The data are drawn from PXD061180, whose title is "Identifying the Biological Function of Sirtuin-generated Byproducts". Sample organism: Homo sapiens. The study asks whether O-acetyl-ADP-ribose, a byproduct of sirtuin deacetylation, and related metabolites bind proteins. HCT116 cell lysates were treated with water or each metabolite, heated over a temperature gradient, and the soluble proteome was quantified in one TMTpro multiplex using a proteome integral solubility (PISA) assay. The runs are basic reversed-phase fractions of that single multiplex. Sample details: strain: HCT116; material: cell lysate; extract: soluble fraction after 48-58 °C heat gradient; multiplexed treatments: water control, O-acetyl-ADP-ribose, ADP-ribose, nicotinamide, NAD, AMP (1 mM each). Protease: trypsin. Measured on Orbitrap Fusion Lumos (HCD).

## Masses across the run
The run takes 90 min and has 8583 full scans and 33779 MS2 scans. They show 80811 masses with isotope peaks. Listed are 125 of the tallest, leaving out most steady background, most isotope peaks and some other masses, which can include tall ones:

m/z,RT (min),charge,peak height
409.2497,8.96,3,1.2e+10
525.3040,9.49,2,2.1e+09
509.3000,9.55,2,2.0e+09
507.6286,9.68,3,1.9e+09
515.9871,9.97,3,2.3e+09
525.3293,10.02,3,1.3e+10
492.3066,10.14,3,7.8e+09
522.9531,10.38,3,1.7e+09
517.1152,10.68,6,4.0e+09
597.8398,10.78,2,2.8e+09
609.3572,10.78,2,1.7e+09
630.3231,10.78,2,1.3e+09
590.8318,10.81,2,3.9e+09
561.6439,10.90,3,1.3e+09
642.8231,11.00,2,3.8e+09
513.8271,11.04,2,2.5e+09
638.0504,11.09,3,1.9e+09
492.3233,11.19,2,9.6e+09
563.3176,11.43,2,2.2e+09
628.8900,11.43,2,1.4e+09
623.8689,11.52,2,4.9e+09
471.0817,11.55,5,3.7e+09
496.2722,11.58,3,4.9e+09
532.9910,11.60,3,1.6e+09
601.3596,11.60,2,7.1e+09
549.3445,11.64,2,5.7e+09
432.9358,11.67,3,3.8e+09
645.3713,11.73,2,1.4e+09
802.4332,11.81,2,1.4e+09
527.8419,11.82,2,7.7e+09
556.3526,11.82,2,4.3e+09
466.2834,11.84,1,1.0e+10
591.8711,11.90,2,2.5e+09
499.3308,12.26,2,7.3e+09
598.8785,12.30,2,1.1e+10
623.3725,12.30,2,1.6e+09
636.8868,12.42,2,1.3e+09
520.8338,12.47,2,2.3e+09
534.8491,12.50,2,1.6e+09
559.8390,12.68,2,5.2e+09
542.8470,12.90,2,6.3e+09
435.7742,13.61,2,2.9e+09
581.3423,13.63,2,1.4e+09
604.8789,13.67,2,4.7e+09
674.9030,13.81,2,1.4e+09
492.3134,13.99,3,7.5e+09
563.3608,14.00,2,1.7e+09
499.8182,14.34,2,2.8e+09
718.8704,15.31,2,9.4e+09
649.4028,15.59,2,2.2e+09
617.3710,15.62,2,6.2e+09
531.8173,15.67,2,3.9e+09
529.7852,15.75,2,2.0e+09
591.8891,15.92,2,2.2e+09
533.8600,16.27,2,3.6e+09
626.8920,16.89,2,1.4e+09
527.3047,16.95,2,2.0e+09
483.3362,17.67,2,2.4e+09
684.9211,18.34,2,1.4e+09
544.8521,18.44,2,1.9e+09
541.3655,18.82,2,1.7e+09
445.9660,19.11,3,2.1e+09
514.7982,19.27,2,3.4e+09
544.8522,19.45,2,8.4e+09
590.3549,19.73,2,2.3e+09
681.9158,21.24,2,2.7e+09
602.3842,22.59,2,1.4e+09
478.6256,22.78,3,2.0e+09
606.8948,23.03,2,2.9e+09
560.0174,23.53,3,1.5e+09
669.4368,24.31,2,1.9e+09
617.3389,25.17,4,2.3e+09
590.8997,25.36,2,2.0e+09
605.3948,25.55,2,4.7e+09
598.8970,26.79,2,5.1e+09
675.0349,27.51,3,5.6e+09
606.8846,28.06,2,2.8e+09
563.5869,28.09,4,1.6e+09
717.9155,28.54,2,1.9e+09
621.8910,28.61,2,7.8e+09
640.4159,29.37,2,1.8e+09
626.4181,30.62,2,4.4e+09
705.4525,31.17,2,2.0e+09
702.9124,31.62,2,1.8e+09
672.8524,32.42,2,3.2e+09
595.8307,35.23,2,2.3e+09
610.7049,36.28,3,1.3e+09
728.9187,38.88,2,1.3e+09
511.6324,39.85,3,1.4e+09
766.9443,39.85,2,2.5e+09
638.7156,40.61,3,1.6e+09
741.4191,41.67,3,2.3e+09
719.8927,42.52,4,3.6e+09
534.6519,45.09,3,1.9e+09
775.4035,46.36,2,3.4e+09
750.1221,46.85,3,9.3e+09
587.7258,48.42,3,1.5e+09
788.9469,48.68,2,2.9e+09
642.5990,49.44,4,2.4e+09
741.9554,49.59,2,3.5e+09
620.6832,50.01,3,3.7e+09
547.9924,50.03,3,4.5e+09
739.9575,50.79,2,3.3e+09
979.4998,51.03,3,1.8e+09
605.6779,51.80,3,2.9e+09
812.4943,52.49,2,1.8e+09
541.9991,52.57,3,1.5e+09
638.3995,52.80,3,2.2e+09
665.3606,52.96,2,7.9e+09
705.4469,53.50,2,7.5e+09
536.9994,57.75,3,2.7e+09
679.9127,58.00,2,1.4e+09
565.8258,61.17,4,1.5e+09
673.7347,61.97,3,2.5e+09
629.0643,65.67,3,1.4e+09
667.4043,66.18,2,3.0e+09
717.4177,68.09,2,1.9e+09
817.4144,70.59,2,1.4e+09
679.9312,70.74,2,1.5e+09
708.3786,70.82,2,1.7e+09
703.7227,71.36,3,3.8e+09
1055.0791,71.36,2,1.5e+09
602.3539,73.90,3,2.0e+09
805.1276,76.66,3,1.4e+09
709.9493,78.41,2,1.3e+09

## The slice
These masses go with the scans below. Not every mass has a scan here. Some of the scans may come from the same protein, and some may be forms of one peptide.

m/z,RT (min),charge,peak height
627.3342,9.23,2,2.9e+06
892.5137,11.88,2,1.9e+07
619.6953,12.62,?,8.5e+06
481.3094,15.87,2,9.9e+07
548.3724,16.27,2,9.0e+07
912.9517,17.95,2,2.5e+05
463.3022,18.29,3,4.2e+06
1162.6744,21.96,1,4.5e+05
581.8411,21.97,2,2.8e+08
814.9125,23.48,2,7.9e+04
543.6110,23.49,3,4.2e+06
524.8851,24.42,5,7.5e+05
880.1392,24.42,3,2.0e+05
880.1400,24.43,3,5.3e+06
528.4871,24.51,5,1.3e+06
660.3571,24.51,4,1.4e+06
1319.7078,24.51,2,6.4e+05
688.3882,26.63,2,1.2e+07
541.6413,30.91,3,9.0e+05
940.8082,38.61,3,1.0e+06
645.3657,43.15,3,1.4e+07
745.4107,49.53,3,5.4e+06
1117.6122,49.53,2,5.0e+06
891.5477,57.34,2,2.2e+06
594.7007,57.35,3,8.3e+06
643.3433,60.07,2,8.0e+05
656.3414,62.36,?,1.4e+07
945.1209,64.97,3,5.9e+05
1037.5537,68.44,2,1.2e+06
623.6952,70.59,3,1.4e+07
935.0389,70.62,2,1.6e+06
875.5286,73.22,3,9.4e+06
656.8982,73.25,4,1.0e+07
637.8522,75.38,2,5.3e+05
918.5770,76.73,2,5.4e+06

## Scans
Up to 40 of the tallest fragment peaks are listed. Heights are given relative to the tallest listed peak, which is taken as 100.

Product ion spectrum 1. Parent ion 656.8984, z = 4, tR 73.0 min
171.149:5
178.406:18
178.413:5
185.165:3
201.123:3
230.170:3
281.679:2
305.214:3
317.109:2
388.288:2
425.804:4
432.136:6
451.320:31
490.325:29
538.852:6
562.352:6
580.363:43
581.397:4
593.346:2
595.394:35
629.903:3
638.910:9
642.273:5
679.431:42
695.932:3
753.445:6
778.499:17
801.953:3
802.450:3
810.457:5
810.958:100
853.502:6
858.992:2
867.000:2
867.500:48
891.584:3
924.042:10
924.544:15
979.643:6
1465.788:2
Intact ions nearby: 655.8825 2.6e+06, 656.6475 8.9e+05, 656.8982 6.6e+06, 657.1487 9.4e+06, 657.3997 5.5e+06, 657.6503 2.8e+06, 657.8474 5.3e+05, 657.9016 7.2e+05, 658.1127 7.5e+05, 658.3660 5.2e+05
Peptide: [+304.2071]-K[+304.2071]LEPISNDDLLVVEK[+304.2071]
Match confidence: secure, 99%
Alternative assignments: none found
Labelled peaks: 201.123 internal IS, 281.679 y2-H2O 2+, 305.214 cleaved tag, 317.109 internal SND, 425.804 b2 2+, 432.136 internal SNDD, 451.320 y1, 490.325 b3 2+, 538.852 b4 2+, 562.352 y2-H2O, 580.363 y2, 595.394 b5 2+, 629.903 b6-H2O 2+, 638.910 b6 2+, 642.273 internal PISNDD, 679.431 y3, 695.932 b7 2+, 753.445 b8 2+, 778.499 y4, 801.953 b9-H2O 2+, 802.450 b9-NH3 2+, 810.958 b9 2+, 858.992 b10-NH3 2+, 867.500 b10 2+, 891.584 y5, 924.042 b11 2+, 924.544 b11 2+ isotope, 979.643 b3

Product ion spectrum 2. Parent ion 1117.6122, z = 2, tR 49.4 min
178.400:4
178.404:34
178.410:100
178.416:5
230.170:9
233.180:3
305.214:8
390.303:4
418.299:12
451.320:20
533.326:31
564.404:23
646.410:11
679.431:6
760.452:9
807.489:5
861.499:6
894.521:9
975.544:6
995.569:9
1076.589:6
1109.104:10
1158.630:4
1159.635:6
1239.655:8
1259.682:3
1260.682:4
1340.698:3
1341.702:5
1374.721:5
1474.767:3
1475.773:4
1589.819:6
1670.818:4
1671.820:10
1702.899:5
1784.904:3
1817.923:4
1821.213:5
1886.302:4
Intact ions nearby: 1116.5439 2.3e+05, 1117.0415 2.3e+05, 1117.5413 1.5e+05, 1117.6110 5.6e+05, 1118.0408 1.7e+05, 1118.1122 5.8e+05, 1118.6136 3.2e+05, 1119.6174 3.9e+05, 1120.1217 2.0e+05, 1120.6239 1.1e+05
Peptide: [+304.2071]-LDINTNTYTSQDLK[+304.2071]
Match confidence: secure, 99%
Alternative assignments: none found
Labelled peaks: 305.214 cleaved tag, 390.303 a1, 418.299 b1, 451.320 y1, 533.326 b2, 564.404 y2, 646.410 b3, 679.431 y3, 760.452 b4, 807.489 y4, 861.499 b5, 894.521 y5, 975.544 b6, 995.569 y6, 1076.589 b7, 1109.104 precursor-NH3 2+, 1158.630 y7, 1239.655 b8, 1259.682 y8, 1260.682 y8 isotope, 1340.698 b9, 1341.702 b9 isotope, 1474.767 y10, 1475.773 y10 isotope, 1670.818 b12

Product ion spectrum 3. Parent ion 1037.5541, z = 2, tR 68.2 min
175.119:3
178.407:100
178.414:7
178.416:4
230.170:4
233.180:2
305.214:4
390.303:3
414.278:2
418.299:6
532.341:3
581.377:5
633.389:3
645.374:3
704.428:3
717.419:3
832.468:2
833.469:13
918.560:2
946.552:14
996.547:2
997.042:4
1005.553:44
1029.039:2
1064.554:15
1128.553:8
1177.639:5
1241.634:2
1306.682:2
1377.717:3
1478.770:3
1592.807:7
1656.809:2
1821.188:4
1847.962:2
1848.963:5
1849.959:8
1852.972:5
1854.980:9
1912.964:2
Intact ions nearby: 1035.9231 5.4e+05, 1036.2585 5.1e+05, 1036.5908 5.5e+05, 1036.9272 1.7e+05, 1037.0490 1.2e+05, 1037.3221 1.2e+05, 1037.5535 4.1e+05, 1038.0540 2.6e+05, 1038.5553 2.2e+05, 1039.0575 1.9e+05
Peptide: [+304.2071]-LNTAEIPC[+57.0215]PEPIM[+15.9949]LR
Match confidence: secure, 99%
Alternative assignments: none found
Labelled peaks: 175.119 y1, 305.214 cleaved tag, 390.303 a1, 418.299 b1, 532.341 b2, 581.377 y5-CH4SO, 633.389 b3, 645.374 y5, 704.428 b4, 833.469 b5, 918.560 a6, 946.552 b6, 1005.553 precursor-CH4SO 2+, 1029.039 precursor-NH3 2+, 1064.554 y9-CH4SO, 1128.553 y9, 1177.639 y10-CH4SO, 1241.634 y10, 1306.682 y11-CH4SO, 1377.717 y12-CH4SO, 1478.770 y13-CH4SO, 1592.807 y14-CH4SO, 1656.809 y14

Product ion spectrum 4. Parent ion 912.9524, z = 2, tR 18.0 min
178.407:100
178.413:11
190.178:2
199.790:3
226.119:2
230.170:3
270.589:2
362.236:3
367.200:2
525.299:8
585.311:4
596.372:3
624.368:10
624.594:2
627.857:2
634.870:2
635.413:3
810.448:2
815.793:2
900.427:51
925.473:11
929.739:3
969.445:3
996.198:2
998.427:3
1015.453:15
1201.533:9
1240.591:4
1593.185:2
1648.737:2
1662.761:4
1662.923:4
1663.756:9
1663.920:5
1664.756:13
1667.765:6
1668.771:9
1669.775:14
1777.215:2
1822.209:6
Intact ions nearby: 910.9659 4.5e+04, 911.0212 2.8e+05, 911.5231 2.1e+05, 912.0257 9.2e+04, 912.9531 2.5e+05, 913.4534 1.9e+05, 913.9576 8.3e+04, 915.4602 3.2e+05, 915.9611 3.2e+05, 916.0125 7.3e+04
Peptide: [+304.2071]-GYVWN[+0.9840]GGSNPQANR
Match confidence: probable, 90%
Alternative assignments: none found
Labelled peaks: 362.236 b1, 525.299 b2, 585.311 y5, 596.372 a3, 624.368 b3, 810.448 b4, 900.427 y9, 925.473 b5, 998.427 y10-NH3, 1015.453 y10, 1201.533 y11, 1240.591 b9

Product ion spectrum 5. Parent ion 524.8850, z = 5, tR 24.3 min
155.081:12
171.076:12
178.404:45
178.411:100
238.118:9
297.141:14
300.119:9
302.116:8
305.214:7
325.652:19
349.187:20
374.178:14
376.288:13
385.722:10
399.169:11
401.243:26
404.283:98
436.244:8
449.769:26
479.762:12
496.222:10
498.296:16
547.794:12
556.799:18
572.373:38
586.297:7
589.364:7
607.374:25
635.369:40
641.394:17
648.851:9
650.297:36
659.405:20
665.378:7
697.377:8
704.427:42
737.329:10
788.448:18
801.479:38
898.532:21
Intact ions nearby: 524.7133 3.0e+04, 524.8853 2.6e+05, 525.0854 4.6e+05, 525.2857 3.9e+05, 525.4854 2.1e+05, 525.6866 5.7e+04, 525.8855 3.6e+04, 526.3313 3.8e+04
Peptide: [+304.2071]-VPASETSPGPPPM[+15.9949]GPPPPS[-18.0106]SK[+304.2071]
Match confidence: uncertain, 45%
Alternative assignments: [+304.2071]-VPASETSPGPPPM[+15.9949]GPPPPSS[-18.0106]K[+304.2071] - uncertain, 40%
The fragments leave the site open.
Labelled peaks for the leading candidate: 155.081 internal PG, 302.116 internal PM[+15.9949]G, 305.214 cleaved tag, 349.187 internal PGPP, 376.288 a1, 399.169 internal PPM[+15.9949]G, 401.243 y5 2+, 404.283 b1, 449.769 y6 2+, 496.222 internal PPPM[+15.9949]G, 498.296 y7 2+, 572.373 b3, 589.364 y3-H2O, 607.374 y3, 641.394 b4-H2O, 648.851 y10 2+, 659.405 b4, 665.378 y11-CH4SO 2+, 697.377 y11 2+, 704.427 y4, 788.448 b5, 801.479 y5, 898.532 y6

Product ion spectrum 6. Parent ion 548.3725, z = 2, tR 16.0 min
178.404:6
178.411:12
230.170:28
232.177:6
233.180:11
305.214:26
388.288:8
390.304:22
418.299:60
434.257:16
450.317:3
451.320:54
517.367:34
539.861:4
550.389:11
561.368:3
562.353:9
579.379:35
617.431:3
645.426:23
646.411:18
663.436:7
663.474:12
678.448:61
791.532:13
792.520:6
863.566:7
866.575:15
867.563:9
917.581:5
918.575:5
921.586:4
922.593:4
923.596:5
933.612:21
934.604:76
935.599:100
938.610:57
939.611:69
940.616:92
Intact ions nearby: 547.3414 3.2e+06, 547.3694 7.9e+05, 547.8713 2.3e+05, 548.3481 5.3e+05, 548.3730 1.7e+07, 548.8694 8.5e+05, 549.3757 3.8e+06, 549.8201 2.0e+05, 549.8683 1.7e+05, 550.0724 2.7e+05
Peptide: unidentified

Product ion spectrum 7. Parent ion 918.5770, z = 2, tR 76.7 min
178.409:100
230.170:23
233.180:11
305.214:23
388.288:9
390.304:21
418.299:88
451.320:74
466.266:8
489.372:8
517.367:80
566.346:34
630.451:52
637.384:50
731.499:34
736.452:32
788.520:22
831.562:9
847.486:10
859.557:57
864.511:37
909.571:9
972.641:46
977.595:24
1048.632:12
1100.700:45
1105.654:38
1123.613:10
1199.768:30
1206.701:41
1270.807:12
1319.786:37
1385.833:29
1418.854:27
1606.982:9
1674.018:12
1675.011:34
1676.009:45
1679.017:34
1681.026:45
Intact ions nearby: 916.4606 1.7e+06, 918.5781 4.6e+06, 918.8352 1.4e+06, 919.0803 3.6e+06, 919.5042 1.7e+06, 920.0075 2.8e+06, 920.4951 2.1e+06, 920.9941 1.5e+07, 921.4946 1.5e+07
Peptide: [+304.2071]-LVLTGAIQVADK[+304.2071]
Match confidence: secure, 99%
Alternative assignments: none found
Labelled peaks: 305.214 cleaved tag, 390.304 a1, 418.299 b1, 451.320 y1, 489.372 a2, 517.367 b2, 566.346 y2, 630.451 b3, 637.384 y3, 731.499 b4, 736.452 y4, 788.520 b5, 831.562 a6, 847.486 y5-NH3, 859.557 b6, 864.511 y5, 909.571 precursor-H2O 2+, 972.641 b7, 977.595 y6, 1048.632 y7, 1100.700 b8, 1105.654 y8, 1199.768 b9, 1206.701 y9, 1270.807 b10, 1319.786 y10, 1385.833 b11, 1418.854 y11

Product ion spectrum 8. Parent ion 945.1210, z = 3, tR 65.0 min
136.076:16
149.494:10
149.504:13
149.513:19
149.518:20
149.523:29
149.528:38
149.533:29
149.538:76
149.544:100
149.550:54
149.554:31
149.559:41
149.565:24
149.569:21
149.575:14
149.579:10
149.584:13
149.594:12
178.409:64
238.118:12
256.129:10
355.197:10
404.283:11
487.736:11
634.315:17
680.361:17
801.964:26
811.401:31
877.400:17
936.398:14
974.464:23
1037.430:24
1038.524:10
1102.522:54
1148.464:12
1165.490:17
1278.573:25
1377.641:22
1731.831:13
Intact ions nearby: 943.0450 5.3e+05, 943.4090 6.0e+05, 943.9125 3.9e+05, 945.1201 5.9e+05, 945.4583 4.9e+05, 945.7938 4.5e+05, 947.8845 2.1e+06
Peptide: [+304.2071]-VM[+15.9949]EMYQPSAVVLQC[+57.0215]GADSLSGDR
Match confidence: secure, 98%
Alternative assignments: none found
Labelled peaks: 136.076 immonium Y, 238.118 internal PSA-H2O, 256.129 internal PSA, 355.197 internal PSAV, 404.283 b1, 634.315 y6, 680.361 b3, 811.401 b4, 877.400 y9, 974.464 b5, 1037.430 y10, 1038.524 b6-CH4SO, 1102.522 b6, 1148.464 y11-NH3, 1165.490 y11, 1278.573 y12, 1377.641 y13, 1731.831 y17

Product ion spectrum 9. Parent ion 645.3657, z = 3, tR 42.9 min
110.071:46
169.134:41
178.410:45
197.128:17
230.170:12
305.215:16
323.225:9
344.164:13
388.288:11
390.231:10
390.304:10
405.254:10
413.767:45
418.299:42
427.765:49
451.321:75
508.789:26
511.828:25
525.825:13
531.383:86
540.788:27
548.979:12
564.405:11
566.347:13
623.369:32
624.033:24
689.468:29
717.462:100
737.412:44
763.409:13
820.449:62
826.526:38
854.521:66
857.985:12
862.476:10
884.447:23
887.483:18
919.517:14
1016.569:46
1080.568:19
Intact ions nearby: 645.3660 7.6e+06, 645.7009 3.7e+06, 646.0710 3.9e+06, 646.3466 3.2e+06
Peptide: [+304.2071]-LLWHPVM[+15.9949]NGDK[+304.2071]
Match confidence: secure, 99%
Alternative assignments: none found
Labelled peaks: 110.071 immonium H, 169.134 internal PV-CO, 197.128 internal PV, 305.215 cleaved tag, 344.164 internal PVM[+15.9949], 390.304 a1, 418.299 b1, 427.765 b4 2+, 451.321 y1, 508.789 y7-CH4SO 2+, 525.825 b6 2+, 531.383 b2, 540.788 y7 2+, 566.347 y2, 623.369 y3, 624.033 precursor-CH4SO 3+, 689.468 a3, 717.462 b3, 737.412 y4, 820.449 y5-CH4SO, 826.526 a4, 854.521 b4, 884.447 y5, 919.517 y6-CH4SO, 1016.569 y7-CH4SO, 1080.568 y7

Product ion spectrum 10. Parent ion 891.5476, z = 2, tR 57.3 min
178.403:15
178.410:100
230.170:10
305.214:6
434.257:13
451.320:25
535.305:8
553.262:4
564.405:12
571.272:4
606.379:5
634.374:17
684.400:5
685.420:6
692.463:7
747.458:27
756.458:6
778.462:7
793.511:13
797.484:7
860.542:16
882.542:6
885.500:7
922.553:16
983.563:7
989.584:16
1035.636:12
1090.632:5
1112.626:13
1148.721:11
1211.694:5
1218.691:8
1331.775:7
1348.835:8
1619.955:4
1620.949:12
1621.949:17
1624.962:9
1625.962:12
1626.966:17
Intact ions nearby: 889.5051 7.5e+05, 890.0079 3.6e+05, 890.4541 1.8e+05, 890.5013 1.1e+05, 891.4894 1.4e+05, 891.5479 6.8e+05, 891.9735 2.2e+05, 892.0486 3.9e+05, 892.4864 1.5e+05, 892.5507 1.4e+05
Peptide: [+304.2071]-ETVLIETQLK[+304.2071]
Match confidence: secure, 99%
Alternative assignments: none found
Labelled peaks: 305.214 cleaved tag, 434.257 b1, 451.320 y1, 535.305 b2, 564.405 y2, 606.379 a3, 634.374 b3, 692.463 y3, 747.458 b4, 793.511 y4, 860.542 b5, 882.542 precursor-H2O 2+, 922.553 y5, 989.584 b6, 1035.636 y6, 1090.632 b7, 1148.721 y7, 1218.691 b8, 1331.775 b9, 1348.835 y9

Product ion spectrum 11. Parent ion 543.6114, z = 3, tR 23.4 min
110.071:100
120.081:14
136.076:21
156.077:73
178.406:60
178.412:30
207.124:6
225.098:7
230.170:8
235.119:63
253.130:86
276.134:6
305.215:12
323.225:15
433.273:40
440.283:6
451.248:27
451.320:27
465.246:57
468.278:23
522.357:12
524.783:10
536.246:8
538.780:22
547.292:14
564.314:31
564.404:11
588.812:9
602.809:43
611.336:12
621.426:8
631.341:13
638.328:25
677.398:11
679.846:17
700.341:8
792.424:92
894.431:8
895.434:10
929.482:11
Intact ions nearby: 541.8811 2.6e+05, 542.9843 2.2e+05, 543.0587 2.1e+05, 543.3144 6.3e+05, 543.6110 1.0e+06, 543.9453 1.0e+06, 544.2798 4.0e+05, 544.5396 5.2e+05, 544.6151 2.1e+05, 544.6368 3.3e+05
Peptide: [+304.2071]-QMLDHFQATPH
Match confidence: secure, 99%
Alternative assignments: none found
Labelled peaks: 110.071 immonium H, 120.081 immonium F, 156.077 y1, 235.119 y2-H2O, 253.130 y2, 276.134 internal FQ, 305.215 cleaved tag, 433.273 b1, 465.246 b5 2+, 536.246 y5-NH3, 538.780 b6 2+, 547.292 b2-NH3, 564.314 b2, 602.809 b7 2+, 638.328 b8 2+, 677.398 b3, 679.846 b9-H2O 2+, 700.341 y6, 792.424 b4, 929.482 b5

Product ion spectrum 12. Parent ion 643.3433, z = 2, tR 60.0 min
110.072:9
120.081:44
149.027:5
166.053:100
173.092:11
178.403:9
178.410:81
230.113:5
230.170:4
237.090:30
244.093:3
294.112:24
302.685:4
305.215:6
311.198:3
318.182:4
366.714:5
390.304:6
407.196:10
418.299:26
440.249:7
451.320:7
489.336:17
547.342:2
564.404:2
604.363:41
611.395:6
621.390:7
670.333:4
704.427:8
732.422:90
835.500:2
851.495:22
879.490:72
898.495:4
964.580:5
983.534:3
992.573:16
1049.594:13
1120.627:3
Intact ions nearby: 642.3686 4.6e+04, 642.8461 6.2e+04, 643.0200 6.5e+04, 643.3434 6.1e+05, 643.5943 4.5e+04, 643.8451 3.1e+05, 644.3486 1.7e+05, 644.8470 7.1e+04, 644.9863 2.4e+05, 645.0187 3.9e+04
Peptide: [+304.2071]-IADQFLGAM[+15.9949]
Match confidence: secure, 99%
Alternative assignments: none found
Labelled peaks: 120.081 immonium F, 166.053 y1, 173.092 y2-CH4SO, 230.113 y3-CH4SO, 237.090 y2, 244.093 internal DQ, 294.112 y3, 305.215 cleaved tag, 318.182 internal FLG, 390.304 a1, 407.196 y4, 418.299 b1, 489.336 b2, 604.363 b3, 704.427 a4, 732.422 b4, 851.495 a5, 879.490 b5, 964.580 a6, 992.573 b6, 1049.594 b7, 1120.627 b8

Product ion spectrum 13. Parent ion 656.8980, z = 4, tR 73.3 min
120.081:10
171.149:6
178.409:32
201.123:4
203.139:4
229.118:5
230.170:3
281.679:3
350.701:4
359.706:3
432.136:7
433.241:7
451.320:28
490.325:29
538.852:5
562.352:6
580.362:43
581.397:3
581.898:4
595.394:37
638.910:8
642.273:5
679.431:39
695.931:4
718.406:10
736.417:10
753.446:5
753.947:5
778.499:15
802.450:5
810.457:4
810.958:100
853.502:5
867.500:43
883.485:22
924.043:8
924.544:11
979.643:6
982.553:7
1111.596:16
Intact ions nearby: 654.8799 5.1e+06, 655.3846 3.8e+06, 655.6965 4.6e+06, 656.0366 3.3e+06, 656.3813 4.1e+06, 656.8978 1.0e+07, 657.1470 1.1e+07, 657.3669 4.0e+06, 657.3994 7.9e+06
Same precursor as scan 1 and at about the same time. Recurring here: that scan's b8 2+, b9 2+, b10 2+, b11 2+, y1, y2, y3 and y4.
Peptide: [+304.2071]-K[+304.2071]LEPISNDDLLVVEK[+304.2071]
Match confidence: secure, 99%
Alternative assignments: none found
Labelled peaks: 201.123 internal IS, 229.118 internal DL, 281.679 y2-H2O 2+, 432.136 internal SNDD, 451.320 y1, 490.325 b3 2+, 538.852 b4 2+, 562.352 y2-H2O, 580.362 y2, 595.394 b5 2+, 638.910 b6 2+, 642.273 internal PISNDD, 679.431 y3, 695.931 b7 2+, 718.406 y10 2+, 753.446 b8 2+, 753.947 b8 2+ isotope, 778.499 y4, 802.450 b9-NH3 2+, 810.958 b9 2+, 867.500 b10 2+, 924.043 b11 2+, 924.544 b11 2+ isotope, 979.643 b3

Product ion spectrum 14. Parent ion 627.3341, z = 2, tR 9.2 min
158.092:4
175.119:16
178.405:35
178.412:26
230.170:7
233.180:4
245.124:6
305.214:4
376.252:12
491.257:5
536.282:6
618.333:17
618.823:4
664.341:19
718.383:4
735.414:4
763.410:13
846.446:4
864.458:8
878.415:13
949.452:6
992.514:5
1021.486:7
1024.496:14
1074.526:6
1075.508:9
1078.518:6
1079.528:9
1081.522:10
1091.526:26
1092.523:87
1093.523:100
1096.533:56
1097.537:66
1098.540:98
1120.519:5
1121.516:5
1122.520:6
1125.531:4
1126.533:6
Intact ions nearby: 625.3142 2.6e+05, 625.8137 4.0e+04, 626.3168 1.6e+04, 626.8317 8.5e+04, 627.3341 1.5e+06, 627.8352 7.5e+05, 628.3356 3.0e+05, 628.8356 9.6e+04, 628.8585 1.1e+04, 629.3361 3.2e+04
Peptide: [+304.2071]-AC[+57.0215]QVTQSR
Match confidence: secure, 99%
Alternative assignments: none found
Labelled peaks: 158.092 y1-NH3, 175.119 y1, 245.124 y2-NH3, 305.214 cleaved tag, 376.252 b1, 491.257 y4, 536.282 b2, 618.333 precursor-H2O 2+, 618.823 precursor-NH3 2+, 664.341 b3, 718.383 y6, 735.414 a4, 763.410 b4, 846.446 b5-H2O, 864.458 b5, 878.415 y7, 992.514 b6

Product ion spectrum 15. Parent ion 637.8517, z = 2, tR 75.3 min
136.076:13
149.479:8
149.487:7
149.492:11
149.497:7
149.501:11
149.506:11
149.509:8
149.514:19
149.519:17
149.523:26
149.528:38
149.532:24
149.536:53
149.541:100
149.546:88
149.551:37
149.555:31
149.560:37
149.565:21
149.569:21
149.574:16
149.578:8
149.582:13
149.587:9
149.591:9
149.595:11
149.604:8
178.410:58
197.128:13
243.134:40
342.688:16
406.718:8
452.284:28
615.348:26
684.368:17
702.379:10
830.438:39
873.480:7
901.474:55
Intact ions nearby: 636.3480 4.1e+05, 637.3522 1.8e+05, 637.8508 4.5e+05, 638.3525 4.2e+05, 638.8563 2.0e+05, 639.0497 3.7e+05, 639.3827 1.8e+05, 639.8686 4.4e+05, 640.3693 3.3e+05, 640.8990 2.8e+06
Peptide: [+304.2071]-FYSQAIEL
Match confidence: probable, 95%
Alternative assignments: none found
Labelled peaks: 136.076 immonium Y, 243.134 y2-H2O, 452.284 b1, 615.348 b2, 684.368 b3-H2O, 702.379 b3, 830.438 b4, 873.480 a5, 901.474 b5

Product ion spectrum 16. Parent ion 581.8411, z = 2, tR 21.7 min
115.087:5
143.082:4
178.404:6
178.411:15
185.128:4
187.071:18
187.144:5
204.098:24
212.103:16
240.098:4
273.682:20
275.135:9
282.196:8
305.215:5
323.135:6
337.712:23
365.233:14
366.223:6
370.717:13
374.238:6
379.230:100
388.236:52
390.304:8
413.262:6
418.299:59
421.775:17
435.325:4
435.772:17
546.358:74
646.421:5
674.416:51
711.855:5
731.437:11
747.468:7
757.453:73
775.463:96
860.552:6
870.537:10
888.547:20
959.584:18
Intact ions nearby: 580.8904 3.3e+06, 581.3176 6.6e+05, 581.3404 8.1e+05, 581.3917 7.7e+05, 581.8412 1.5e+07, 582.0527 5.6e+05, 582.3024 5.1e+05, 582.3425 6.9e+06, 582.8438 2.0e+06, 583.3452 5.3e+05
Peptide: [+304.2071]-IQQTIAAN
Match confidence: secure, 99%
Alternative assignments: none found
Labelled peaks: 115.087 internal AA-CO, 143.082 internal AA, 185.128 internal IA, 187.071 y2-NH3, 204.098 y2, 275.135 y3, 305.215 cleaved tag, 390.304 a1, 418.299 b1, 546.358 b2, 646.421 a3, 674.416 b3, 747.468 a4, 757.453 b4-H2O, 775.463 b4, 860.552 a5, 870.537 b5-H2O, 888.547 b5, 959.584 b6

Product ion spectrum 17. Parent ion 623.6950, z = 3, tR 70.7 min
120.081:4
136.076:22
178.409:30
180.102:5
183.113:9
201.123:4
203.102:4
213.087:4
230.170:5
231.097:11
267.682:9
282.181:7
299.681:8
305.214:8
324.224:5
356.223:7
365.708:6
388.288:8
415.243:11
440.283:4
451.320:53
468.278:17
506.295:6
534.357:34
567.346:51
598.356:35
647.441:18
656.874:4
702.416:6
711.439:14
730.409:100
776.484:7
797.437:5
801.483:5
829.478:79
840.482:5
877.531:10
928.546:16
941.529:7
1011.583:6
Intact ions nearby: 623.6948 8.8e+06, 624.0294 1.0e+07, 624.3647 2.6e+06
Peptide: [+304.2071]-YVYVVTELM[+15.9949]K[+304.2071]
Match confidence: secure, 99%
Alternative assignments: none found
Labelled peaks: 136.076 immonium Y, 183.113 internal VT-H2O, 201.123 internal VT, 203.102 internal TE-CO, 213.087 internal TE-H2O, 231.097 internal TE, 267.682 y2-CH4SO 2+, 299.681 y2 2+, 305.214 cleaved tag, 324.224 y3-CH4SO 2+, 356.223 y3 2+, 440.283 a1, 451.320 y1, 468.278 b1, 534.357 y2-CH4SO, 567.346 b2, 598.356 y2, 647.441 y3-CH4SO, 702.416 a3, 711.439 y3, 730.409 b3, 776.484 y4-CH4SO, 801.483 a4, 829.478 b4, 840.482 y4, 877.531 y5-CH4SO, 928.546 b5, 941.529 y5, 1011.583 b6-H2O

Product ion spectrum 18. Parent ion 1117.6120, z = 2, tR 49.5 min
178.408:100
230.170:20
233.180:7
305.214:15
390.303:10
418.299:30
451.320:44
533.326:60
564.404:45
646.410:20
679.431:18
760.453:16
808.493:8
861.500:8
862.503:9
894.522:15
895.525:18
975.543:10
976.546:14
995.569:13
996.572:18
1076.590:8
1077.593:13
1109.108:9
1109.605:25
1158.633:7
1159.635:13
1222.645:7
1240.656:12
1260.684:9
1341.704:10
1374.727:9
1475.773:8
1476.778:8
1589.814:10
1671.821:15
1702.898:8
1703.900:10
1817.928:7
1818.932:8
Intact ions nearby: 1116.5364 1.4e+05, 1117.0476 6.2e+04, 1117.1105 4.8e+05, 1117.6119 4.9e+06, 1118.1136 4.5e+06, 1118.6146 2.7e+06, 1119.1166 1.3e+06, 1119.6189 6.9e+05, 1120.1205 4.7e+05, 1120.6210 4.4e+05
Same precursor as scan 2 and at about the same time. The peaks in common include that scan's b6, b7, y1, y2, y3, y5, y6 and y7.
Peptide: [+304.2071]-LDINTNTYTSQDLK[+304.2071]
Match confidence: secure, 99%
Alternative assignments: none found
Labelled peaks: 305.214 cleaved tag, 390.303 a1, 418.299 b1, 451.320 y1, 533.326 b2, 564.404 y2, 646.410 b3, 679.431 y3, 760.453 b4, 861.500 b5, 894.522 y5, 975.543 b6, 995.569 y6, 1076.590 b7, 1109.108 precursor-NH3 2+, 1158.633 y7

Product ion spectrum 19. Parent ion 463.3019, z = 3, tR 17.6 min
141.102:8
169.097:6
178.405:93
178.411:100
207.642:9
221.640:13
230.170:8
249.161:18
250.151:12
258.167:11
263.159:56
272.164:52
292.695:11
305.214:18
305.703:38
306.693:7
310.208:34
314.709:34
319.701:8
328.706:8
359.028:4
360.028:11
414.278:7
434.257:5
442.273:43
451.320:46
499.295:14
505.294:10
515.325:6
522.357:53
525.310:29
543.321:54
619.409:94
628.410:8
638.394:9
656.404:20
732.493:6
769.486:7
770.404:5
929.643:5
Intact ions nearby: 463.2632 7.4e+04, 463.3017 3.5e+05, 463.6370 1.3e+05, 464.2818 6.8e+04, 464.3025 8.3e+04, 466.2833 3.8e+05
Peptide: [+304.2071]-HTIIPAK[+304.2071]
Match confidence: secure, 99%
Alternative assignments: none found
Labelled peaks: 141.102 internal PA-CO, 169.097 internal PA, 221.640 b1 2+, 263.159 b2-H2O 2+, 272.164 b2 2+, 305.214 cleaved tag, 310.208 y3 2+, 319.701 b3-H2O 2+, 328.706 b3 2+, 414.278 a1, 442.273 b1, 451.320 y1, 515.325 a2, 522.357 y2, 525.310 b2-H2O, 543.321 b2, 619.409 y3, 628.410 a3, 638.394 b3-H2O, 656.404 b3, 732.493 y4, 769.486 b4

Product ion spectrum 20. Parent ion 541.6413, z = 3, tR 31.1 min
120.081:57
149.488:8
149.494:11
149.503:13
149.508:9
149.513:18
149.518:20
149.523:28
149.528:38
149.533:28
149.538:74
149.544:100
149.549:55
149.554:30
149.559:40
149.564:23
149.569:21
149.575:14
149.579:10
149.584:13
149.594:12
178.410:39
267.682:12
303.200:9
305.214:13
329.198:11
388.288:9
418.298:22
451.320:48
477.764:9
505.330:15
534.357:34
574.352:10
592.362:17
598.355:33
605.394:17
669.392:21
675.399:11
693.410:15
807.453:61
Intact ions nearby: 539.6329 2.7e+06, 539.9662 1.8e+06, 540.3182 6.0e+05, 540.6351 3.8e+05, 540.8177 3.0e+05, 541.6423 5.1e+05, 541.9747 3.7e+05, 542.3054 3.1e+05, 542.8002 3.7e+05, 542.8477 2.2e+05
Peptide: [+304.2071]-LSSTNFAM[+15.9949]K[+304.2071]
Match confidence: secure, 99%
Alternative assignments: none found
Labelled peaks: 120.081 immonium F, 305.214 cleaved tag, 418.298 b1, 451.320 y1, 505.330 b2, 534.357 y2-CH4SO, 574.352 b3-H2O, 592.362 b3, 598.355 y2, 605.394 y3-CH4SO, 669.392 y3, 675.399 b4-H2O, 693.410 b4, 807.453 b5

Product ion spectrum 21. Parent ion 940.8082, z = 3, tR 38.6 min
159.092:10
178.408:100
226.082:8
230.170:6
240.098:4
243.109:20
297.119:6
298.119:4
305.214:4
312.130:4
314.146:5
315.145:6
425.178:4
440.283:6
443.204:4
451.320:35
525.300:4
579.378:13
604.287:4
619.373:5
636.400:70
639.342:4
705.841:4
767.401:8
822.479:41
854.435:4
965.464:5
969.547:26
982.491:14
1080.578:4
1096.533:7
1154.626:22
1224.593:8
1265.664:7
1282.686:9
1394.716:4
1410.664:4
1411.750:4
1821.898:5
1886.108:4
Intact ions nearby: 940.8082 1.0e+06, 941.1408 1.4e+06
Peptide: [+304.2071]-NQSQGYNQWQQGQFWGQK[+304.2071]
Match confidence: secure, 99%
Alternative assignments: none found
Labelled peaks: 159.092 immonium W, 243.109 internal NQ, 305.214 cleaved tag, 314.146 internal QQG, 315.145 internal QW, 443.204 internal QWQ, 451.320 y1, 579.378 y2, 619.373 y3-NH3, 636.400 y3, 822.479 y4, 854.435 y11-NH3 2+, 965.464 b6-NH3, 969.547 y5, 982.491 b6, 1080.578 y6-NH3, 1096.533 b7, 1154.626 y7, 1224.593 b8, 1265.664 y8-NH3, 1282.686 y8, 1410.664 b9, 1821.898 y12-NH3

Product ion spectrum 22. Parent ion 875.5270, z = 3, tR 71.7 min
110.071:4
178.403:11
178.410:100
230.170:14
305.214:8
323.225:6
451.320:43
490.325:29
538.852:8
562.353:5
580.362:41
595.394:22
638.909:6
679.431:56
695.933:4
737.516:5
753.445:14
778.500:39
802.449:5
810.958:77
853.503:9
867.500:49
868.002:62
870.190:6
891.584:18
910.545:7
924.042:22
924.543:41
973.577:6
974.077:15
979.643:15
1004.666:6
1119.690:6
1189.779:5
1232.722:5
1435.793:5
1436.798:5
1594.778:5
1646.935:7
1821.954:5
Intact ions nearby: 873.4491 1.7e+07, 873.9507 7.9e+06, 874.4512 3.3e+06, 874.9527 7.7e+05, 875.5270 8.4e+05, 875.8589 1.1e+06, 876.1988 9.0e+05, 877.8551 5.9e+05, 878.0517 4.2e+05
Same neutral mass as scan 13, in a different charge state, but 2 min earlier. Shared peaks include that scan's b8 2+, b9 2+, b10 2+, b11 2+, y1, y2, y3 and y4.
Peptide: [+304.2071]-K[+304.2071]LEPISNDDLLVVEK[+304.2071]
Match confidence: secure, 99%
Alternative assignments: none found
Labelled peaks: 305.214 cleaved tag, 451.320 y1, 490.325 b3 2+, 538.852 b4 2+, 562.353 y2-H2O, 580.362 y2, 595.394 b5 2+, 638.909 b6 2+, 679.431 y3, 695.933 b7 2+, 737.516 b1, 753.445 b8 2+, 778.500 y4, 802.449 b9-NH3 2+, 810.958 b9 2+, 867.500 b10 2+, 868.002 b10 2+ isotope, 891.584 y5, 924.042 b11 2+, 924.543 b11 2+ isotope, 973.577 b12 2+, 979.643 b3, 1004.666 y6, 1119.690 y7, 1189.779 b5, 1435.793 y10, 1436.798 y10 isotope

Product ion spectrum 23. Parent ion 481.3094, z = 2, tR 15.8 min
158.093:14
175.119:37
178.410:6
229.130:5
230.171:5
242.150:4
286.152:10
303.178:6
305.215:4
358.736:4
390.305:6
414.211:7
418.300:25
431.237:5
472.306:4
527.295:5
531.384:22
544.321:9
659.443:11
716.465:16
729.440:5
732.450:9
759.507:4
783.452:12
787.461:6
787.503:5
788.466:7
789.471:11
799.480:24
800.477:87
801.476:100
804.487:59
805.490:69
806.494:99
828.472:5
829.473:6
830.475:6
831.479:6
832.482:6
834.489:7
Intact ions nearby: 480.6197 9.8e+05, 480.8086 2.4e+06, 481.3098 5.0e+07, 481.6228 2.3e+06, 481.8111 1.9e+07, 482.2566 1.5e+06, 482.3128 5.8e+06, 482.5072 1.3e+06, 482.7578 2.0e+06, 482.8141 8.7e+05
Peptide: [+304.2071]-ILGAGAR
Match confidence: secure, 98%
Alternative assignments: none found
Labelled peaks: 158.093 y1-NH3, 175.119 y1, 229.130 y2-NH3, 242.150 internal LGA, 286.152 y3-NH3, 303.178 y3, 305.215 cleaved tag, 390.305 a1, 414.211 y5-NH3, 418.300 b1, 431.237 y5, 472.306 precursor-H2O 2+, 527.295 y6-NH3, 531.384 b2, 544.321 y6, 659.443 b4, 716.465 b5, 759.507 a6, 787.503 b6

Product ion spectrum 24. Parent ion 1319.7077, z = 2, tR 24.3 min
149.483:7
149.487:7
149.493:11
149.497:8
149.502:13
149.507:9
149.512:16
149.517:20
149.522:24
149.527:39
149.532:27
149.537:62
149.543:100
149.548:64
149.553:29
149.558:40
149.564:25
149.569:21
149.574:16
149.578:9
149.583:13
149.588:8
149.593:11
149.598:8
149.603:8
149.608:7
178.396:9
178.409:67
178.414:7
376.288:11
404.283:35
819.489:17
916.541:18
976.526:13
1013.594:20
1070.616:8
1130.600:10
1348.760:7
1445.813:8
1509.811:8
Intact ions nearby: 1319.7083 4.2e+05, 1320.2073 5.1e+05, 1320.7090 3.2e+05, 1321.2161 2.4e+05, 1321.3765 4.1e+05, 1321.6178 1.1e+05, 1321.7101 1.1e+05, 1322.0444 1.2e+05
Peptide: [+304.2071]-VPASETSPGPPPM[+15.9949]GPPPPSSK[+304.2071]
Match confidence: probable, 90%
Alternative assignments: none found
Labelled peaks: 376.288 a1, 404.283 b1, 819.489 y5, 916.541 y6, 976.526 b7, 1013.594 y7, 1070.616 y8, 1130.600 b9

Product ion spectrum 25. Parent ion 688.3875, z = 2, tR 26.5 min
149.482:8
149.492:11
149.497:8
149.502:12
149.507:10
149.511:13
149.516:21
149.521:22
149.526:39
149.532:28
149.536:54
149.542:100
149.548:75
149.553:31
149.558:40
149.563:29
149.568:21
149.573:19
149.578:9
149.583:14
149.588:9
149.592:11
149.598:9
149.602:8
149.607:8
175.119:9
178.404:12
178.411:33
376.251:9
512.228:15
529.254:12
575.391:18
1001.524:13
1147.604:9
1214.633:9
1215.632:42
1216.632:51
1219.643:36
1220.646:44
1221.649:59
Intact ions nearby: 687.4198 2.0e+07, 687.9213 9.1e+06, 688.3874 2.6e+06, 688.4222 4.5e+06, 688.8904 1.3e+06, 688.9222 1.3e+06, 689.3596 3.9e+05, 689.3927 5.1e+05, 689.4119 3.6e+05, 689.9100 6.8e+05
Peptide: [+304.2071]-ASLLSAPPC[+57.0215]R
Match confidence: probable, 90%
Alternative assignments: none found
Labelled peaks: 175.119 y1, 376.251 b1, 512.228 y4-NH3, 529.254 y4

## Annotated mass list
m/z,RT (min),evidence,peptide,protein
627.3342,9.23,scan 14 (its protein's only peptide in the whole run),[+304.2071]-AC[+57.0215]QVTQSR,DRAP1 (rests on one peptide)
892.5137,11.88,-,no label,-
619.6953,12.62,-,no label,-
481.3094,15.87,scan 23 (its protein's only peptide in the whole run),[+304.2071]-ILGAGAR,MRPS2 (rests on one peptide)
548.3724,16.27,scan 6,no label,-
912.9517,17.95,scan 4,[+304.2071]-GYVWN[+0.9840]GGSNPQANR,RIOK1
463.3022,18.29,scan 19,[+304.2071]-HTIIPAK[+304.2071],MYOF
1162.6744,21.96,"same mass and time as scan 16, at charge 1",[+304.2071]-IQQTIAAN,"Trypsin (P00761) of Sus scrofa, a contaminant"
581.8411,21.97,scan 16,[+304.2071]-IQQTIAAN,"Trypsin (P00761) of Sus scrofa, a contaminant"
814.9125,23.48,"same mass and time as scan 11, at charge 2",[+304.2071]-QMLDHFQATPH,DPP9
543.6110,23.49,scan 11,[+304.2071]-QMLDHFQATPH,DPP9
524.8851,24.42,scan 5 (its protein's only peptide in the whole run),[+304.2071]-VPASETSPGPPPM[+15.9949]GPPPPS[-18.0106]SK[+304.2071] (site uncertain),SRA1 (rests on one peptide)
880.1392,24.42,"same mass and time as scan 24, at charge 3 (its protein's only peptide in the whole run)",[+304.2071]-VPASETSPGPPPM[+15.9949]GPPPPSSK[+304.2071],SRA1 (rests on one peptide)
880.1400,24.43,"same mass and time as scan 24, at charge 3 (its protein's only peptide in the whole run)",[+304.2071]-VPASETSPGPPPM[+15.9949]GPPPPSSK[+304.2071],SRA1 (rests on one peptide)
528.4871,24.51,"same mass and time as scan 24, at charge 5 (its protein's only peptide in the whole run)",[+304.2071]-VPASETSPGPPPM[+15.9949]GPPPPSSK[+304.2071],SRA1 (rests on one peptide)
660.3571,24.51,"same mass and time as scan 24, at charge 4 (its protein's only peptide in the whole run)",[+304.2071]-VPASETSPGPPPM[+15.9949]GPPPPSSK[+304.2071],SRA1 (rests on one peptide)
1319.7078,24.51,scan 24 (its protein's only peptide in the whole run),[+304.2071]-VPASETSPGPPPM[+15.9949]GPPPPSSK[+304.2071],SRA1 (rests on one peptide)
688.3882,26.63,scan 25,[+304.2071]-ASLLSAPPC[+57.0215]R,MYOF
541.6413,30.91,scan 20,[+304.2071]-LSSTNFAM[+15.9949]K[+304.2071],C8orf76 (or a close relative)
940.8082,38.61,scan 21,[+304.2071]-NQSQGYNQWQQGQFWGQK[+304.2071],HNRNPU
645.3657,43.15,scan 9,[+304.2071]-LLWHPVM[+15.9949]NGDK[+304.2071],MYOF
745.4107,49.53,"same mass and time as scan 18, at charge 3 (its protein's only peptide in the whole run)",[+304.2071]-LDINTNTYTSQDLK[+304.2071],SIL1 (rests on one peptide)
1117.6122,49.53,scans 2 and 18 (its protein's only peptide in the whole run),[+304.2071]-LDINTNTYTSQDLK[+304.2071],SIL1 (rests on one peptide)
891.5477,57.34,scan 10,[+304.2071]-ETVLIETQLK[+304.2071],C8orf76 (or a close relative)
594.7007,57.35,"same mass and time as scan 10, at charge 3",[+304.2071]-ETVLIETQLK[+304.2071],C8orf76 (or a close relative)
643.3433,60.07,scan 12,[+304.2071]-IADQFLGAM[+15.9949],KDM1A
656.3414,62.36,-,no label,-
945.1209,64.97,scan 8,[+304.2071]-VM[+15.9949]EMYQPSAVVLQC[+57.0215]GADSLSGDR,HDAC2
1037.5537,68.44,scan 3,[+304.2071]-LNTAEIPC[+57.0215]PEPIM[+15.9949]LR,RIOK1
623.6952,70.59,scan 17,[+304.2071]-YVYVVTELM[+15.9949]K[+304.2071],RPS6KA3
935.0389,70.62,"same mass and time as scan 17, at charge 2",[+304.2071]-YVYVVTELM[+15.9949]K[+304.2071],RPS6KA3
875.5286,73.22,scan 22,[+304.2071]-K[+304.2071]LEPISNDDLLVVEK[+304.2071],MYOF
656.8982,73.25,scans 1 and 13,[+304.2071]-K[+304.2071]LEPISNDDLLVVEK[+304.2071],MYOF
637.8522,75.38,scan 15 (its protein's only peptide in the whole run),[+304.2071]-FYSQAIEL,PPP5C (rests on one peptide)
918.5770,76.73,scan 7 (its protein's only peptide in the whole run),[+304.2071]-LVLTGAIQVADK[+304.2071],MTM1 (rests on one peptide)

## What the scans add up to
- Scans 1, 9, 13, 19, 22 and 25: 4 peptides of Myoferlin (MYOF, Q9NZM1). These scans cover residues 553-567, 1248-1258, 1417-1426 and 1908-1914 of its 2061 residues.
- Scans 3 and 4: 2 peptides of Serine/threonine-protein kinase RIO1 (RIOK1, Q9BRS2). These scans cover residues 82-95 and 257-271 of its 568 residues.
- Scans 10 and 20: 2 peptides of Uncharacterized protein C8orf76 (C8orf76, Q96K31). These scans cover residues 84-92 and 254-263 of its 380 residues. Each could also come from a close relative.